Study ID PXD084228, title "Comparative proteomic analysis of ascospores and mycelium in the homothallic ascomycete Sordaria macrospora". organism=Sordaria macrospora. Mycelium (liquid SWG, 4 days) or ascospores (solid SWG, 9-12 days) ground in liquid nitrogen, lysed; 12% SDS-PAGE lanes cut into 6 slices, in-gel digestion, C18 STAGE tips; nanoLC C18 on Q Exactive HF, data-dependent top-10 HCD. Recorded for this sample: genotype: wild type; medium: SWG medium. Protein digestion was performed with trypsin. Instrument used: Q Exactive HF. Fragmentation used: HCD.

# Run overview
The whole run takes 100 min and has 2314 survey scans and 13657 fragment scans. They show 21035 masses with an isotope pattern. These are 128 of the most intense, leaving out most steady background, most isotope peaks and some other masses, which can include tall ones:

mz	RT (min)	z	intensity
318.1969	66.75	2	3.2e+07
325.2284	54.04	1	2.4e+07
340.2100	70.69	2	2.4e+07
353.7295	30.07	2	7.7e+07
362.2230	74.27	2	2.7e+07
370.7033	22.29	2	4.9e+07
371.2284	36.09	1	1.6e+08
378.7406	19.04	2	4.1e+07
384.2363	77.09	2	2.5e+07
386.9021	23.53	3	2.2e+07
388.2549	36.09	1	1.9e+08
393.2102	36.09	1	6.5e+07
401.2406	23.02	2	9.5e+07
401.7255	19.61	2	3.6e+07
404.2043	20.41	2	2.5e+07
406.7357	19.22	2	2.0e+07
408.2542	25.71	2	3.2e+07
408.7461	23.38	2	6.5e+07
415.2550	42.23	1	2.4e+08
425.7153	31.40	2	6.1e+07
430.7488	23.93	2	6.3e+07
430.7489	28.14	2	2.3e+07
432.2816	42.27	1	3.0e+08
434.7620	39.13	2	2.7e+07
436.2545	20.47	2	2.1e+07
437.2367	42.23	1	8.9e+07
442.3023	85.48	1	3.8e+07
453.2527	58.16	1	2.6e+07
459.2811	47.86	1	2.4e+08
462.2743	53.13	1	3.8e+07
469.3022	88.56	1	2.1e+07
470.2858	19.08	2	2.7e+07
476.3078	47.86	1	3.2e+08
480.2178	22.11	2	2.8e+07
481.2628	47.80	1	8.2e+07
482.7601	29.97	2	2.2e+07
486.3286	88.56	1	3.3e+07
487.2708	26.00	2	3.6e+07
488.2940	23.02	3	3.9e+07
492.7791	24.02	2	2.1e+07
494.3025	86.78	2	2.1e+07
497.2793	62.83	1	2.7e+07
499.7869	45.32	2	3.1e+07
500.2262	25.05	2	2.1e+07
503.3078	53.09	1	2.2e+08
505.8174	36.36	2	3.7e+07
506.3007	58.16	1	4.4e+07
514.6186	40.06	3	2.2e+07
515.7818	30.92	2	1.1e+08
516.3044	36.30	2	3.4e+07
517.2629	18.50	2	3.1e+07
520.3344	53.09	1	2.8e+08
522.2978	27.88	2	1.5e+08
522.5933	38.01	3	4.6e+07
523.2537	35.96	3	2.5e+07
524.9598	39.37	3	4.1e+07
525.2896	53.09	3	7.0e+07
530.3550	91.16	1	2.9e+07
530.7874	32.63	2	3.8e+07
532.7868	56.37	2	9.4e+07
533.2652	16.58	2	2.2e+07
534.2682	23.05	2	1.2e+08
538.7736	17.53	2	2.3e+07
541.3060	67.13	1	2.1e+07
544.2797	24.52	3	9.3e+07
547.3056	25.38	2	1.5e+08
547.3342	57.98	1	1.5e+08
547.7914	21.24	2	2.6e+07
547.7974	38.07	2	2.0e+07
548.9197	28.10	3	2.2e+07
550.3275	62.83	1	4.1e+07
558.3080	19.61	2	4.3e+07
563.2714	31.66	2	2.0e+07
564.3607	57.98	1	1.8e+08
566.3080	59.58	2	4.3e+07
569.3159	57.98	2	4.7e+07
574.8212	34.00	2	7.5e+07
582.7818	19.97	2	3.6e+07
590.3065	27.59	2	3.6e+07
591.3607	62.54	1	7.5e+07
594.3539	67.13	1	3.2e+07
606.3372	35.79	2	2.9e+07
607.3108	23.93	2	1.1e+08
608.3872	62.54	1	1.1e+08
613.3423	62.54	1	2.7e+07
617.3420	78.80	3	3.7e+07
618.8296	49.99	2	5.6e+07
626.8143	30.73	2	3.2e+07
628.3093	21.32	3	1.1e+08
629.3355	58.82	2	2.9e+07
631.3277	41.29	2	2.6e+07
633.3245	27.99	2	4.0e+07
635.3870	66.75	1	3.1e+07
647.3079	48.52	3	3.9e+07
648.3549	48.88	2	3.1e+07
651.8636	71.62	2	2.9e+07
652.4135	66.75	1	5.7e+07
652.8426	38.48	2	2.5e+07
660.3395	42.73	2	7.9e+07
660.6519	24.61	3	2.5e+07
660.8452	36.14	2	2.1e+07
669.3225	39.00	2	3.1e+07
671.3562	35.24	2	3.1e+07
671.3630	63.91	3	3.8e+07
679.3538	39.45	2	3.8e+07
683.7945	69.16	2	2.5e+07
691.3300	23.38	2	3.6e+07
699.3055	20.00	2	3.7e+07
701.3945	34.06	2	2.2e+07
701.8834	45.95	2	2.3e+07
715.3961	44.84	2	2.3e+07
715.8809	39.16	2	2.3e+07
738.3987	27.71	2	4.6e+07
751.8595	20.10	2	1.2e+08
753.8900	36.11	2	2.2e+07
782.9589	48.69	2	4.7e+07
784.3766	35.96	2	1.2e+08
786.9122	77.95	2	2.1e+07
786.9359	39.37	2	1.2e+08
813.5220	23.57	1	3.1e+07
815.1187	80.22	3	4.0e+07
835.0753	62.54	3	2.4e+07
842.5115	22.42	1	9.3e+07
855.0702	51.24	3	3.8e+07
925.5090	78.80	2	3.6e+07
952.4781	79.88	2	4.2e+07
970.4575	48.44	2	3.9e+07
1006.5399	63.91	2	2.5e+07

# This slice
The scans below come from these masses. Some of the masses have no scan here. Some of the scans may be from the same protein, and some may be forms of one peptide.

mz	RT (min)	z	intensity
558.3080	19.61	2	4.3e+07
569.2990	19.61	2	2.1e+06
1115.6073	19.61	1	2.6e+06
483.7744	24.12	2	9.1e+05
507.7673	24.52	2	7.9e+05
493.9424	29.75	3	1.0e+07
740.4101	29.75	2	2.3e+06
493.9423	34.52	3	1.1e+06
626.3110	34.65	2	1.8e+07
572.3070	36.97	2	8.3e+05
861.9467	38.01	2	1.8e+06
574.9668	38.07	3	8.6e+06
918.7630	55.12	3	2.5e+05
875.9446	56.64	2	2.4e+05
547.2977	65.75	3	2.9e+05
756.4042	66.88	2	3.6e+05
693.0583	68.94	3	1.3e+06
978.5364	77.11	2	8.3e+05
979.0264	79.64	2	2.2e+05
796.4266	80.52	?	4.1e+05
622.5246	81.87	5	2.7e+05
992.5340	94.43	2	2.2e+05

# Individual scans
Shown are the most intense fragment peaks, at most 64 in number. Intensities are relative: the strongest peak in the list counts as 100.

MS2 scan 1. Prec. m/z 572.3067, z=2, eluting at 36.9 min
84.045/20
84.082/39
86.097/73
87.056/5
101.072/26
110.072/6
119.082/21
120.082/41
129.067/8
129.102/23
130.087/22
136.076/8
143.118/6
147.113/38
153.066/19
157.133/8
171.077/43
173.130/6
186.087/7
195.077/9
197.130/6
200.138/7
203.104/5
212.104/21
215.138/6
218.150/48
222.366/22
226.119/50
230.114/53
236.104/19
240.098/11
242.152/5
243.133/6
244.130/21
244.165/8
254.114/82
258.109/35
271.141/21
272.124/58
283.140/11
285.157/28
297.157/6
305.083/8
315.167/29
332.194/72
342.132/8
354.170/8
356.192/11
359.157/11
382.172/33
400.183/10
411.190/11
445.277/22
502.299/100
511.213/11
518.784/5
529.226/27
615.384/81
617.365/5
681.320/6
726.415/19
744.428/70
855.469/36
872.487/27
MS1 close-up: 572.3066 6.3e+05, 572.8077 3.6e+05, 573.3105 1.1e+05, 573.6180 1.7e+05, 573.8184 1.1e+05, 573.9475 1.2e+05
Proposed sequence: [Formyl]-AATQELGLNAK - good
Peak annotations:
84.05 → imm. E-H2O
84.08 → imm. K-NH3
86.10 → imm. L/I
87.06 → imm. N
101.07 → imm. Q
129.10 → y(1)-H2O
130.09 → y(1)-NH3
147.11 → y(1)
153.07 → b(2)-H2O
171.08 → b(2)
186.09 → int. NA
200.14 → y(2)-H2O
212.10 → int. TQ-H2O
215.14 → int. EL-CO
218.15 → y(2)
230.11 → int. TQ
240.10 → int. QE-H2O
243.13 → int. EL
244.13 → a(3)
254.11 → b(3)-H2O
258.11 → int. QE
272.12 → b(3)
285.16 → int. GLN
315.17 → y(3)-NH3
332.19 → y(3)
356.19 → int. GLNA
359.16 → int. TQE
382.17 → b(4)-H2O
400.18 → b(4)
445.28 → y(4)
502.30 → y(5)
511.21 → b(5)-H2O
529.23 → b(5)
615.38 → y(6)
681.32 → b(7)-H2O
726.42 → y(7)-H2O
744.43 → y(7)
872.49 → y(8)

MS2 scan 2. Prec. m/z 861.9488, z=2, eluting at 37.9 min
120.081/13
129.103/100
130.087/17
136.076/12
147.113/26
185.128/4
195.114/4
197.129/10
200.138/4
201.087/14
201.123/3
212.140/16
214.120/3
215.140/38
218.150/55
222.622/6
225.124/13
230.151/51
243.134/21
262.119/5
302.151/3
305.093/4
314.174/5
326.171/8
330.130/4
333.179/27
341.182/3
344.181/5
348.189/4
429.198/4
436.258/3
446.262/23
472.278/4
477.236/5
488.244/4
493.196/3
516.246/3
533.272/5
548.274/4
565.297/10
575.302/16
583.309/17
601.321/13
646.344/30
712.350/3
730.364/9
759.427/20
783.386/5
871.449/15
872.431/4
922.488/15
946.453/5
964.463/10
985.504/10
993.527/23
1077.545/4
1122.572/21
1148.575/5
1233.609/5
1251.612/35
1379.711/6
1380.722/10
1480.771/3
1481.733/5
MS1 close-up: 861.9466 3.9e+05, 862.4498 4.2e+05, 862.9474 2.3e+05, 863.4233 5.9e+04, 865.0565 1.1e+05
Proposed sequence: ELTKEEAYIAELDAK - firm
Peak annotations:
129.10 → y(1)-H2O
130.09 → y(1)-NH3
136.08 → imm. Y
147.11 → y(1)
185.13 → int. IA
200.14 → y(2)-H2O
201.09 → int. EA
201.12 → y(2)-NH3
212.14 → int. TK-H2O
215.14 → a(2)
218.15 → y(2)
225.12 → b(2)-H2O
230.15 → int. TK
243.13 → b(2)
314.17 → int. IAE
326.17 → b(3)-H2O
330.13 → int. EEA
333.18 → y(3)
344.18 → b(3)
429.20 → int. AELD
446.26 → y(4)
472.28 → b(4)
477.24 → int. EAYI
493.20 → int. EEAY
575.30 → y(5)
583.31 → b(5)-H2O
601.32 → b(5)
646.34 → y(6)
712.35 → b(6)-H2O
730.36 → b(6)
759.43 → y(7)
783.39 → b(7)-H2O
922.49 → y(8)
946.45 → b(8)-H2O
964.46 → b(8)
993.53 → y(9)
1077.55 → b(9)
1122.57 → y(10)
1148.58 → b(10)
1233.61 → y(11)-H2O
1251.61 → y(11)
1379.71 → y(12)
1480.77 → y(13)

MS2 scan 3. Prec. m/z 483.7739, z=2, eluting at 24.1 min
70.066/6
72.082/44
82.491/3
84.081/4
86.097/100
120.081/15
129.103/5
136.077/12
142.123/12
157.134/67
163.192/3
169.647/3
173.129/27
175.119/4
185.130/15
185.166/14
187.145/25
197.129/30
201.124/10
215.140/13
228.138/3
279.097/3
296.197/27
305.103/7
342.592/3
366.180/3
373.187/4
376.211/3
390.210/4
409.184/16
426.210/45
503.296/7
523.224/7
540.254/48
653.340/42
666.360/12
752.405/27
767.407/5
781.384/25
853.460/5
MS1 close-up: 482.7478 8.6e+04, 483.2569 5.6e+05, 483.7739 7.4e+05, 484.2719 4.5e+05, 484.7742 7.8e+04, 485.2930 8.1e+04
Proposed sequence: LTVLNPN[Ammonia-loss]GR - fair
Peak annotations:
70.07 → imm. P
72.08 → imm. V
86.10 → imm. L/I
173.13 → int. TV-CO
175.12 → y(1)
187.15 → a(2)
197.13 → b(2)-H2O
201.12 → int. TV
215.14 → b(2)
296.20 → b(3)-H2O
409.18 → y(4)-NH3
426.21 → y(4)
523.22 → y(5)-NH3
540.25 → y(5)
653.34 → y(6)
752.41 → y(7)
853.46 → y(8)

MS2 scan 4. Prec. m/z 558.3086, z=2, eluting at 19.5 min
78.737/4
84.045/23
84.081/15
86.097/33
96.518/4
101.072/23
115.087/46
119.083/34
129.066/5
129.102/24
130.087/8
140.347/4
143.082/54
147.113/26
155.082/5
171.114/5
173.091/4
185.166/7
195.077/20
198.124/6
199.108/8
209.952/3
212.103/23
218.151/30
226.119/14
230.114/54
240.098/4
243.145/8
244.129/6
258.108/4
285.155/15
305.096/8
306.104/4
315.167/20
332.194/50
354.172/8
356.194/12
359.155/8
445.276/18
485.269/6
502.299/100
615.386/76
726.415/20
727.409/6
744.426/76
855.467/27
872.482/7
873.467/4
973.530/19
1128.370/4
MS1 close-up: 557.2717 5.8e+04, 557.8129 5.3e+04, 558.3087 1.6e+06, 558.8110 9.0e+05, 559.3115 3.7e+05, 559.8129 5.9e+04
Compared with scan 1, this peptide measures about 28.00 Da lighter. Recurring here: scan 1's y(1), y(2), y(3), y(4), y(5), y(6), y(7) and y(8). Moved by the same mass: that scan's b(2) to 143.08, b(3) to 244.13.
Proposed sequence: AATQELGLNAK - firm
Peak annotations:
84.05 → imm. E-H2O
84.08 → imm. K-NH3
86.10 → imm. L/I
101.07 → imm. Q
115.09 → a(2)
129.10 → y(1)-H2O
130.09 → y(1)-NH3
143.08 → b(2)
147.11 → y(1)
155.08 → int. AT-H2O
171.11 → int. LG
173.09 → int. AT
212.10 → int. TQ-H2O
218.15 → y(2)
226.12 → b(3)-H2O
230.11 → int. TQ
240.10 → int. QE-H2O
244.13 → b(3)
258.11 → int. QE
285.16 → int. GLN
315.17 → y(3)-NH3
332.19 → y(3)
356.19 → int. GLNA
359.16 → int. TQE
445.28 → y(4)
485.27 → y(5)-NH3
502.30 → y(5)
615.39 → y(6)
726.42 → y(7)-H2O
744.43 → y(7)
855.47 → y(8)-NH3
872.48 → y(8)
973.53 → y(9)

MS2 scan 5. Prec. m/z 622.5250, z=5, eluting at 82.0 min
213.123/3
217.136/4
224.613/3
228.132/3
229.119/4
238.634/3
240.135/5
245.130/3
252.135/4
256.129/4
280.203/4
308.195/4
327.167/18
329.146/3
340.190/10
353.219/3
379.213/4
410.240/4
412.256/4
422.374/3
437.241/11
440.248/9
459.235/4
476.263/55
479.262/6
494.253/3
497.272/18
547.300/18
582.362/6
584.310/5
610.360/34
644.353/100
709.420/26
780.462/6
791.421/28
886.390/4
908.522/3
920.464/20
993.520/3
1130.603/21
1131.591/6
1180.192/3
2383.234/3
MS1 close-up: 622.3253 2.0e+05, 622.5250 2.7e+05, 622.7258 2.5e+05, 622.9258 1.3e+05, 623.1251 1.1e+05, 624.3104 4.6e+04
Proposed sequence: SPAALGIVAQSSN[Deamidated]GGVNIDAGPPIEFPAPFGR isolated at M+1 - fair / SPAALGIVAQSSNGGVN[Deamidated]IDAGPPIEFPAPFGR isolated at M+1 - speculative / SPAALGIVAQSSNGGVNIDAGPPIEFPAPFGR isolated at M+2 - speculative
The extra dalton could be deamidation or an isotope peak.
Peak annotations for the first candidate:
217.14 → int. FP-CO
228.13 → a(3)
229.12 → int. ID
238.63 → y(4)++
240.14 → int. PAA
245.13 → int. FP
252.14 → int. GPP
256.13 → b(3)
308.20 → int. PPI
327.17 → b(4)
329.15 → int. N[Deamidated]GGV
353.22 → int. PAAL
379.21 → y(3)
410.24 → int. PAALG
412.26 → a(5)
437.24 → int. PPIE
440.25 → b(5)
459.24 → y(4)-NH3
476.26 → y(4)
479.26 → b(6)-H2O
497.27 → b(6)
547.30 → y(5)
582.36 → a(7)
584.31 → int. PPIEF
610.36 → b(7)
644.35 → y(6)
709.42 → b(8)
780.46 → b(9)
791.42 → y(7)
908.52 → b(10)
920.46 → y(8)
1130.60 → y(10)

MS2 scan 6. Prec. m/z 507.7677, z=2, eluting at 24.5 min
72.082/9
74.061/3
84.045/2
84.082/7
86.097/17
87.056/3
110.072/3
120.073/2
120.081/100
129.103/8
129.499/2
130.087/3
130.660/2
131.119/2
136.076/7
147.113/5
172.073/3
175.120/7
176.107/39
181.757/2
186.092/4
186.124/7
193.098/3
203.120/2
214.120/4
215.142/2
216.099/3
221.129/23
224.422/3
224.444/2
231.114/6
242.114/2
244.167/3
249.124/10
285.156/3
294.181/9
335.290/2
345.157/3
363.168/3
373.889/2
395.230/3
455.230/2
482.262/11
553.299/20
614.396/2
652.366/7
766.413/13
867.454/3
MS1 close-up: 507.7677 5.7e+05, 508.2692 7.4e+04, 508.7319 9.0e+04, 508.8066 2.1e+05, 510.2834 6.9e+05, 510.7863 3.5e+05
Proposed sequence: FTNVASTFK - firm
Peak annotations:
72.08 → imm. V
74.06 → imm. T
84.08 → imm. K-NH3
87.06 → imm. N
120.08 → imm. F
129.10 → y(1)-H2O
130.09 → y(1)-NH3
147.11 → y(1)
186.12 → int. NV-CO
214.12 → int. NV
216.10 → int. TN
221.13 → a(2)
231.11 → b(2)-H2O
249.12 → b(2)
285.16 → int. NVA
294.18 → y(2)
345.16 → b(3)-H2O
363.17 → b(3)
395.23 → y(3)
482.26 → y(4)
553.30 → y(5)
652.37 → y(6)
766.41 → y(7)
867.45 → y(8)

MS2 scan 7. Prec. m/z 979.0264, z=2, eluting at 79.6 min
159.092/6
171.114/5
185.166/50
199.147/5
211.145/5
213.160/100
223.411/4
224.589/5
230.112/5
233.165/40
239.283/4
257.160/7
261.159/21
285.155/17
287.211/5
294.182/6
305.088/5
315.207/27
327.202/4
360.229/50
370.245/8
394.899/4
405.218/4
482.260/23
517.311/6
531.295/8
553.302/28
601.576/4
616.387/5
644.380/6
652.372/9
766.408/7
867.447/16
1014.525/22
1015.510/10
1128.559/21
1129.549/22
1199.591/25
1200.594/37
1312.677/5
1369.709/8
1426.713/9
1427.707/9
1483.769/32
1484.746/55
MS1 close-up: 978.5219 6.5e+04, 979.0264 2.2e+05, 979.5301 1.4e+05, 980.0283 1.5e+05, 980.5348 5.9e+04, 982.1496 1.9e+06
Against scan 6, this peptide measures about 942.52 Da heavier. Recurring here: scan 6's y(2), y(4), y(5), y(6), y(7) and y(8).
Proposed sequence: VLFIGGGIAN[Deamidated]FTNVASTFK - good
Peak annotations:
171.11 → int. IG
185.17 → a(2)
213.16 → b(2)
233.17 → int. LF-CO
261.16 → int. LF
285.16 → int. NVA
294.18 → y(2)
360.23 → b(3)
482.26 → y(4)
553.30 → y(5)
616.39 → a(7)
644.38 → b(7)
652.37 → y(6)
766.41 → y(7)
867.45 → y(8)
1014.53 → y(9)
1129.55 → y(10)
1200.59 → y(11)
1427.71 → y(14)
1484.75 → y(15)

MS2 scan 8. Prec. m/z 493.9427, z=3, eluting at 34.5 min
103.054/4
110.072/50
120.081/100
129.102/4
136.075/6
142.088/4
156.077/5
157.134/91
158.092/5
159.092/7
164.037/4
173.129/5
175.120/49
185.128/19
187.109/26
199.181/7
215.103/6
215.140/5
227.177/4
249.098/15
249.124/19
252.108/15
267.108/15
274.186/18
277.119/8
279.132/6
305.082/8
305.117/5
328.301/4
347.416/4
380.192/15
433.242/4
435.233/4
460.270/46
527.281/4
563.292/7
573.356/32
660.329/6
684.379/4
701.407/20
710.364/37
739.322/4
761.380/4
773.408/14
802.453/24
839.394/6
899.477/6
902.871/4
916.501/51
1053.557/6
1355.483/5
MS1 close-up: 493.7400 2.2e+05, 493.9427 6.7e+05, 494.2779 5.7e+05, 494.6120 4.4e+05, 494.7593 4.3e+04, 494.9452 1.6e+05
Proposed sequence: ALIEHNTQIWVR - firm
Peak annotations:
110.07 → imm. H
157.13 → a(2)
158.09 → y(1)-NH3
159.09 → imm. W
175.12 → y(1)
185.13 → b(2)
199.18 → int. LI-CO
227.18 → int. LI
249.10 → int. EH-H2O
252.11 → int. HN
267.11 → int. EH
274.19 → y(2)
380.19 → int. IEH
460.27 → y(3)
527.28 → y(8)++
573.36 → y(4)
684.38 → y(5)-NH3
701.41 → y(5)
761.38 → b(7)-H2O
802.45 → y(6)
899.48 → y(7)-NH3
916.50 → y(7)
1053.56 → y(8)

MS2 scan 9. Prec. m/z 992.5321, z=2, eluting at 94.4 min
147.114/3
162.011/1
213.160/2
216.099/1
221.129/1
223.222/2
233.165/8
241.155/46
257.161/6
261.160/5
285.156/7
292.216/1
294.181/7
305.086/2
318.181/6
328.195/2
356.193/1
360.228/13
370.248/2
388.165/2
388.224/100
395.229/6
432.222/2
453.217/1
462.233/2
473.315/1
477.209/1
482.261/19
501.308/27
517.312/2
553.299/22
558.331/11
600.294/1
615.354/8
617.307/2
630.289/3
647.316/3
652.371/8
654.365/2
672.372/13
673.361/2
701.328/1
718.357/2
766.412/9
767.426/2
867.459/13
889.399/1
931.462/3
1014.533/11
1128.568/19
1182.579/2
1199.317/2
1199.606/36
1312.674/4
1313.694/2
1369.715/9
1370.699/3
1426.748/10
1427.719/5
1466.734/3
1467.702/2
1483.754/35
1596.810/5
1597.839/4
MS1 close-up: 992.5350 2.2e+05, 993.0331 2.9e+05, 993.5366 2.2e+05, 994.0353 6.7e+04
Against scan 7, this peptide measures about 27.01 Da heavier. Shared peaks include scan 7's y(2), y(4), y(5), y(6), y(7), y(8) and y(9).
Proposed sequence: [Formyl]-VLFIGGGIANFTNVASTFK - good
Peak annotations:
147.11 → y(1)
213.16 → a(2)
216.10 → int. TN
233.17 → int. LF-CO
241.16 → b(2)
261.16 → int. LF
285.16 → int. NVA
294.18 → y(2)
318.18 → int. FIG
356.19 → int. GIAN
360.23 → a(3)
388.22 → b(3)
395.23 → y(3)
462.23 → int. FTNV
473.32 → a(4)
477.21 → int. NFTN
482.26 → y(4)
501.31 → b(4)
553.30 → y(5)
558.33 → b(5)
615.35 → b(6)
652.37 → y(6)
654.37 → b(7)-H2O
672.37 → b(7)
766.41 → y(7)
867.46 → y(8)
1014.53 → y(9)
1128.57 → y(10)
1182.58 → y(11)-NH3
1199.61 → y(11)
1369.72 → y(13)
1426.75 → y(14)
1466.73 → y(15)-NH3
1483.75 → y(15)

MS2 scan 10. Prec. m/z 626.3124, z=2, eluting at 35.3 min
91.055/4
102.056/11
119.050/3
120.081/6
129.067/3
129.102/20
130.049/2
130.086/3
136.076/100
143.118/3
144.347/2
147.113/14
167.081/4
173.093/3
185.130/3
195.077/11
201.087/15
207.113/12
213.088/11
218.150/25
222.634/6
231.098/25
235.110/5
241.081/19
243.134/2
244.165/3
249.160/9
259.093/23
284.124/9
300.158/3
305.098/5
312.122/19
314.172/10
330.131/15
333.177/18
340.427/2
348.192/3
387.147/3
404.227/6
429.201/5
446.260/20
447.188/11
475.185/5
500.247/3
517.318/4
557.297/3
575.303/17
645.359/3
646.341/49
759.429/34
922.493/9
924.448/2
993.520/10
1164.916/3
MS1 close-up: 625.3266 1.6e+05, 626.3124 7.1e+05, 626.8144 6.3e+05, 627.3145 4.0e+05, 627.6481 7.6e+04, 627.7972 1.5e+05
Against scan 2, this peptide measures about 471.27 Da lighter. The peaks in common include scan 2's y(2), y(3), y(4), y(5), y(6), y(7), y(8) and y(9). Shifted by that mass: scan 2's b(6) to 259.09 (b(2) here).
Proposed sequence: EEAYIAELDAK - firm
Peak annotations:
102.06 → a(1)
129.10 → y(1)-H2O
130.09 → y(1)-NH3
136.08 → imm. Y
147.11 → y(1)
173.09 → int. EA-CO
185.13 → int. IA
201.09 → int. EA
207.11 → int. AY-CO
218.15 → y(2)
231.10 → a(2)
235.11 → int. AY
241.08 → b(2)-H2O
243.13 → int. EL
259.09 → b(2)
300.16 → int. LDA
312.12 → b(3)-H2O
314.17 → int. IAE
330.13 → b(3)
333.18 → y(3)
348.19 → int. AYI
429.20 → int. AELD
446.26 → y(4)
475.19 → b(4)-H2O
557.30 → y(5)-H2O
575.30 → y(5)
646.34 → y(6)
759.43 → y(7)
922.49 → y(8)
993.52 → y(9)

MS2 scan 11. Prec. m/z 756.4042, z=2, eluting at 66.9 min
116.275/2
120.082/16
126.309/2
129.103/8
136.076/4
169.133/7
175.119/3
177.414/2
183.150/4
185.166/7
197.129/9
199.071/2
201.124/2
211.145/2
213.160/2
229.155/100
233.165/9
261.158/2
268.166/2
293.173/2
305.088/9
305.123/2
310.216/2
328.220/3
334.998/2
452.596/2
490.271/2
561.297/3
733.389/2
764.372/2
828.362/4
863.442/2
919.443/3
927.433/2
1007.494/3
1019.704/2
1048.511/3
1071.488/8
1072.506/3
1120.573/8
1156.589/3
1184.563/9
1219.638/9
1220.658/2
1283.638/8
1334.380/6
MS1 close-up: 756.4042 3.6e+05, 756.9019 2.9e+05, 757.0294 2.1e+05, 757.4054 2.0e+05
Proposed sequence: IFGPEM[Oxidation]HVSGIVPL - fair
Peak annotations:
120.08 → imm. F
169.13 → int. VP-CO
197.13 → int. VP
213.16 → int. IV
229.16 → y(2)
233.17 → a(2)
261.16 → b(2)
328.22 → y(3)
764.37 → b(7)-CH4SO
828.36 → b(7)
927.43 → b(8)
1007.49 → b(10)-CH4SO
1071.49 → b(10)
1120.57 → b(11)-CH4SO
1184.56 → b(11)
1219.64 → b(12)-CH4SO
1283.64 → b(12)

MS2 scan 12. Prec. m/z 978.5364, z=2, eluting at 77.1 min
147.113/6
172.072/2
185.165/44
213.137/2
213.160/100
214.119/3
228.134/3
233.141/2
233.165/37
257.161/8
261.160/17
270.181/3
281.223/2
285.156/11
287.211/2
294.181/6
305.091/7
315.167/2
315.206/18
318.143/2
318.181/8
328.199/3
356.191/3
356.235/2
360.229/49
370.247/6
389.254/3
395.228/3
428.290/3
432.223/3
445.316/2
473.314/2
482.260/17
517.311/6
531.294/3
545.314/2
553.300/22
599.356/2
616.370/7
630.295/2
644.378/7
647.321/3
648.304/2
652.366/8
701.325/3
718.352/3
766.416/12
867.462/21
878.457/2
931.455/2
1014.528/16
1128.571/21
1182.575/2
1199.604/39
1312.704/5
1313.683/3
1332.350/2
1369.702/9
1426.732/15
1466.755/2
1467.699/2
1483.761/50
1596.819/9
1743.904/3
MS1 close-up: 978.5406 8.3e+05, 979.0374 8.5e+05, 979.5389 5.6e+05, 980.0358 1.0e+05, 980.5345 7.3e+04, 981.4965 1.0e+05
Compared with scan 7, this peptide measures about 0.98 Da lighter. The peaks in common include scan 7's b(7), y(2), y(4), y(5), y(6), y(7), y(8) and y(9). Shifted by that mass: that scan's y(10) to 1128.57, y(11) to 1199.60, y(14) to 1426.73, y(15) to 1483.76.
Proposed sequence: VLFIGGGIANFTNVASTFK - firm
Peak annotations:
147.11 → y(1)
172.07 → int. GGG
185.17 → a(2)
213.16 → b(2)
214.12 → int. NV
228.13 → int. IGG
233.17 → int. LF-CO
261.16 → int. LF
285.16 → int. NVA
294.18 → y(2)
315.17 → int. TNV
318.18 → int. FIG
356.19 → int. GIAN
360.23 → b(3)
395.23 → y(3)
445.32 → a(4)
473.31 → b(4)
482.26 → y(4)
553.30 → y(5)
644.38 → b(7)
652.37 → y(6)
766.42 → y(7)
867.46 → y(8)
1014.53 → y(9)
1128.57 → y(10)
1182.58 → y(11)-NH3
1199.60 → y(11)
1312.70 → y(12)
1369.70 → y(13)
1426.73 → y(14)
1483.76 → y(15)
1596.82 → y(16)
1743.90 → y(17)

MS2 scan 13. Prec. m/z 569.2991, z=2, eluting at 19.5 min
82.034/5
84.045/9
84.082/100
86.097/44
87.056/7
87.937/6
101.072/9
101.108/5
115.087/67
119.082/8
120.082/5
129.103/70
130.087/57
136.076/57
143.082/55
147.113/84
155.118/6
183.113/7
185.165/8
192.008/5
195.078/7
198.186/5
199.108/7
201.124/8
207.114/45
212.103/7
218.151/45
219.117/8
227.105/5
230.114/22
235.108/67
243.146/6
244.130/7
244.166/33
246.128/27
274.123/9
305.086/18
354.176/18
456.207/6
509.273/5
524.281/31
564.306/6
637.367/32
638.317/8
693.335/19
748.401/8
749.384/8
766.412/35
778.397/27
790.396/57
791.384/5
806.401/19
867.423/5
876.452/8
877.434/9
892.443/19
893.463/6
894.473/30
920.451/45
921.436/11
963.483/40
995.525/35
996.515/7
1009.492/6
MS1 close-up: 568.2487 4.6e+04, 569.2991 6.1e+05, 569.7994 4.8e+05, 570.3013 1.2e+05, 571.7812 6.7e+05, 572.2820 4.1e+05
Proposed sequence: no peptide assigned

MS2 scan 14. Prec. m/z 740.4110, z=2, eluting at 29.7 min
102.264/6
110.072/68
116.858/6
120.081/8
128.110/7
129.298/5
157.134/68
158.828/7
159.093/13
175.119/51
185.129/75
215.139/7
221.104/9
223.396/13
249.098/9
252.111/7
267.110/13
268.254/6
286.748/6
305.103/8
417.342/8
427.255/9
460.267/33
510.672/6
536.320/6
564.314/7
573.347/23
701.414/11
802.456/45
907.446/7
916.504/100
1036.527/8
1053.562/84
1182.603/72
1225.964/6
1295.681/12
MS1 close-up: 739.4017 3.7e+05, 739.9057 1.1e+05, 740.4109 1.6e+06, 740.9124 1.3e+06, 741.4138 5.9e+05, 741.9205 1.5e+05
The same neutral mass as scan 8, at another charge, but 5 min earlier. The peaks in common include that scan's b(2), y(1), y(3), y(4), y(5), y(6), y(7) and y(8).
Proposed sequence: ALIEHNTQIWVR - firm
Peak annotations:
110.07 → imm. H
157.13 → a(2)
159.09 → imm. W
175.12 → y(1)
185.13 → b(2)
249.10 → int. EH-H2O
252.11 → int. HN
267.11 → int. EH
427.26 → b(4)
460.27 → y(3)
536.32 → a(5)
564.31 → b(5)
573.35 → y(4)
701.41 → y(5)
802.46 → y(6)
916.50 → y(7)
1036.53 → y(8)-NH3
1053.56 → y(8)
1182.60 → y(9)
1295.68 → y(10)

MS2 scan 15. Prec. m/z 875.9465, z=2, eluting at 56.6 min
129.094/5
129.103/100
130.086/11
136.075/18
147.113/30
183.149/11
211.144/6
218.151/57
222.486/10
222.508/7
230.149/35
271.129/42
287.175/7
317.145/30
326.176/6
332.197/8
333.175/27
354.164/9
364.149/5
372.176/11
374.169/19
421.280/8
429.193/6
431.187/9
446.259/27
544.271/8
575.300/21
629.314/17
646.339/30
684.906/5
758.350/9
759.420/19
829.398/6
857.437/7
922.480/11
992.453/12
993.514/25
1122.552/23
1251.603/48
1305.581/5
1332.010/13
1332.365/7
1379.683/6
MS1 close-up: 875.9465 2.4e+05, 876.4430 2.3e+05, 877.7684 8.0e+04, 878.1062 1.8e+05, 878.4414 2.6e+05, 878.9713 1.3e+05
Against scan 2, this peptide measures about 28.00 Da heavier. Shared peaks include scan 2's y(5), y(6), y(7), y(8), y(9), y(10), y(11) and y(12). Shifted by that mass: scan 2's b(2) to 271.13, b(3) to 372.18, b(5) to 629.31, b(6) to 758.35, b(8) to 992.45.
Proposed sequence: [Formyl]-ELTKEEAYIAELDAK - good
Peak annotations:
129.10 → y(1)-H2O
130.09 → y(1)-NH3
136.08 → imm. Y
147.11 → y(1)
218.15 → y(2)
230.15 → int. TK
271.13 → b(2)
333.18 → y(3)
354.16 → b(3)-H2O
364.15 → int. EAY
372.18 → b(3)
429.19 → int. AELD
446.26 → y(4)
544.27 → b(9)-H2O++
575.30 → y(5)
629.31 → b(5)
646.34 → y(6)
758.35 → b(6)
759.42 → y(7)
829.40 → b(7)
922.48 → y(8)
992.45 → b(8)
993.51 → y(9)
1122.55 → y(10)
1251.60 → y(11)
1379.68 → y(12)

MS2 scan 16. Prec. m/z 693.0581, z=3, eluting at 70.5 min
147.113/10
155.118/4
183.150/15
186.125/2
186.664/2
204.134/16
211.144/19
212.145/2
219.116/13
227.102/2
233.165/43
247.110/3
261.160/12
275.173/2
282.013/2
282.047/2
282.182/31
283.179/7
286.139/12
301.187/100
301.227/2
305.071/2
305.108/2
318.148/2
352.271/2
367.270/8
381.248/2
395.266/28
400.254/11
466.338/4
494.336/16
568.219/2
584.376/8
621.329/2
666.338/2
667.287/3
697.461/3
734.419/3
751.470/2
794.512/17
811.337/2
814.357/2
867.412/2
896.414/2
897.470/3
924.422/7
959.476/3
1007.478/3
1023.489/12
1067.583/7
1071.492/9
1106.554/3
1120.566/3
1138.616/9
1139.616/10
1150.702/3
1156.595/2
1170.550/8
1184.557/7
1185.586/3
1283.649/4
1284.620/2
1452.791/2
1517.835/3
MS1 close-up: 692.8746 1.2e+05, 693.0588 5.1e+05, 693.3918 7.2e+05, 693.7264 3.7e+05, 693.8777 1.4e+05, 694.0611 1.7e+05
Proposed sequence: IFGPEM[Oxidation]HVSGIVPLALVPGK - firm
Peak annotations:
147.11 → y(1)
183.15 → int. PL-CO
186.13 → y(2)-H2O
204.13 → y(2)
211.14 → int. PL
227.10 → int. PE
233.17 → a(2)
261.16 → b(2)
282.18 → int. PLA
301.19 → y(3)
381.25 → int. VPLA
395.27 → int. PLAL
400.25 → y(4)
494.34 → int. PLALV
584.38 → y(6)
697.46 → y(7)
794.51 → y(8)
1071.49 → b(10)
1283.65 → b(12)

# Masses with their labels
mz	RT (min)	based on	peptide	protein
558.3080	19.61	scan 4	AATQELGLNAK	acl2
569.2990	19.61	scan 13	unknown	-
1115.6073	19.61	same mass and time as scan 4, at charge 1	AATQELGLNAK	acl2
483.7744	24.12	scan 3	LTVLNPN[Ammonia-loss]GR (uncertain)	acl2, if the peptide is right
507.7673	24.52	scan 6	FTNVASTFK	acl2
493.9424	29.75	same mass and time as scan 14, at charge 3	ALIEHNTQIWVR	acl2
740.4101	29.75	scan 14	ALIEHNTQIWVR	acl2
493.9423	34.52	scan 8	ALIEHNTQIWVR	acl2
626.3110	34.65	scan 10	EEAYIAELDAK	acl2
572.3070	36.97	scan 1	[Formyl]-AATQELGLNAK	acl2
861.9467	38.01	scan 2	ELTKEEAYIAELDAK	acl2
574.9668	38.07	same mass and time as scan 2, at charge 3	ELTKEEAYIAELDAK	acl2
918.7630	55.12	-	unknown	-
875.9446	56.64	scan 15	[Formyl]-ELTKEEAYIAELDAK	acl2
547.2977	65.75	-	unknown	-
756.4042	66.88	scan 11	IFGPEM[Oxidation]HVSGIVPL (uncertain)	acl2, if the peptide is right
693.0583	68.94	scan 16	IFGPEM[Oxidation]HVSGIVPLALVPGK	acl2
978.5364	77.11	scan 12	VLFIGGGIANFTNVASTFK	acl2
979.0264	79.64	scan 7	VLFIGGGIAN[Deamidated]FTNVASTFK	acl2
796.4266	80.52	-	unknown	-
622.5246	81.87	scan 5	SPAALGIVAQSSN[Deamidated]GGVNIDAGPPIEFPAPFGR isolated at M+1 (uncertain)	acl2
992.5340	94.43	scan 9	[Formyl]-VLFIGGGIANFTNVASTFK	acl2

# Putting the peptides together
- Scans 1, 2, 4, 5, 6, 7, 8, 9, 10, 12, 14, 15 and 16: 8 peptides of ATP citrate synthase (acl2, A0A8S8ZNP2). These scans cover residues 265-311, 390-408, 420-431 and 446-476 of its 487 residues. Scans 3 and 11 may belong here too.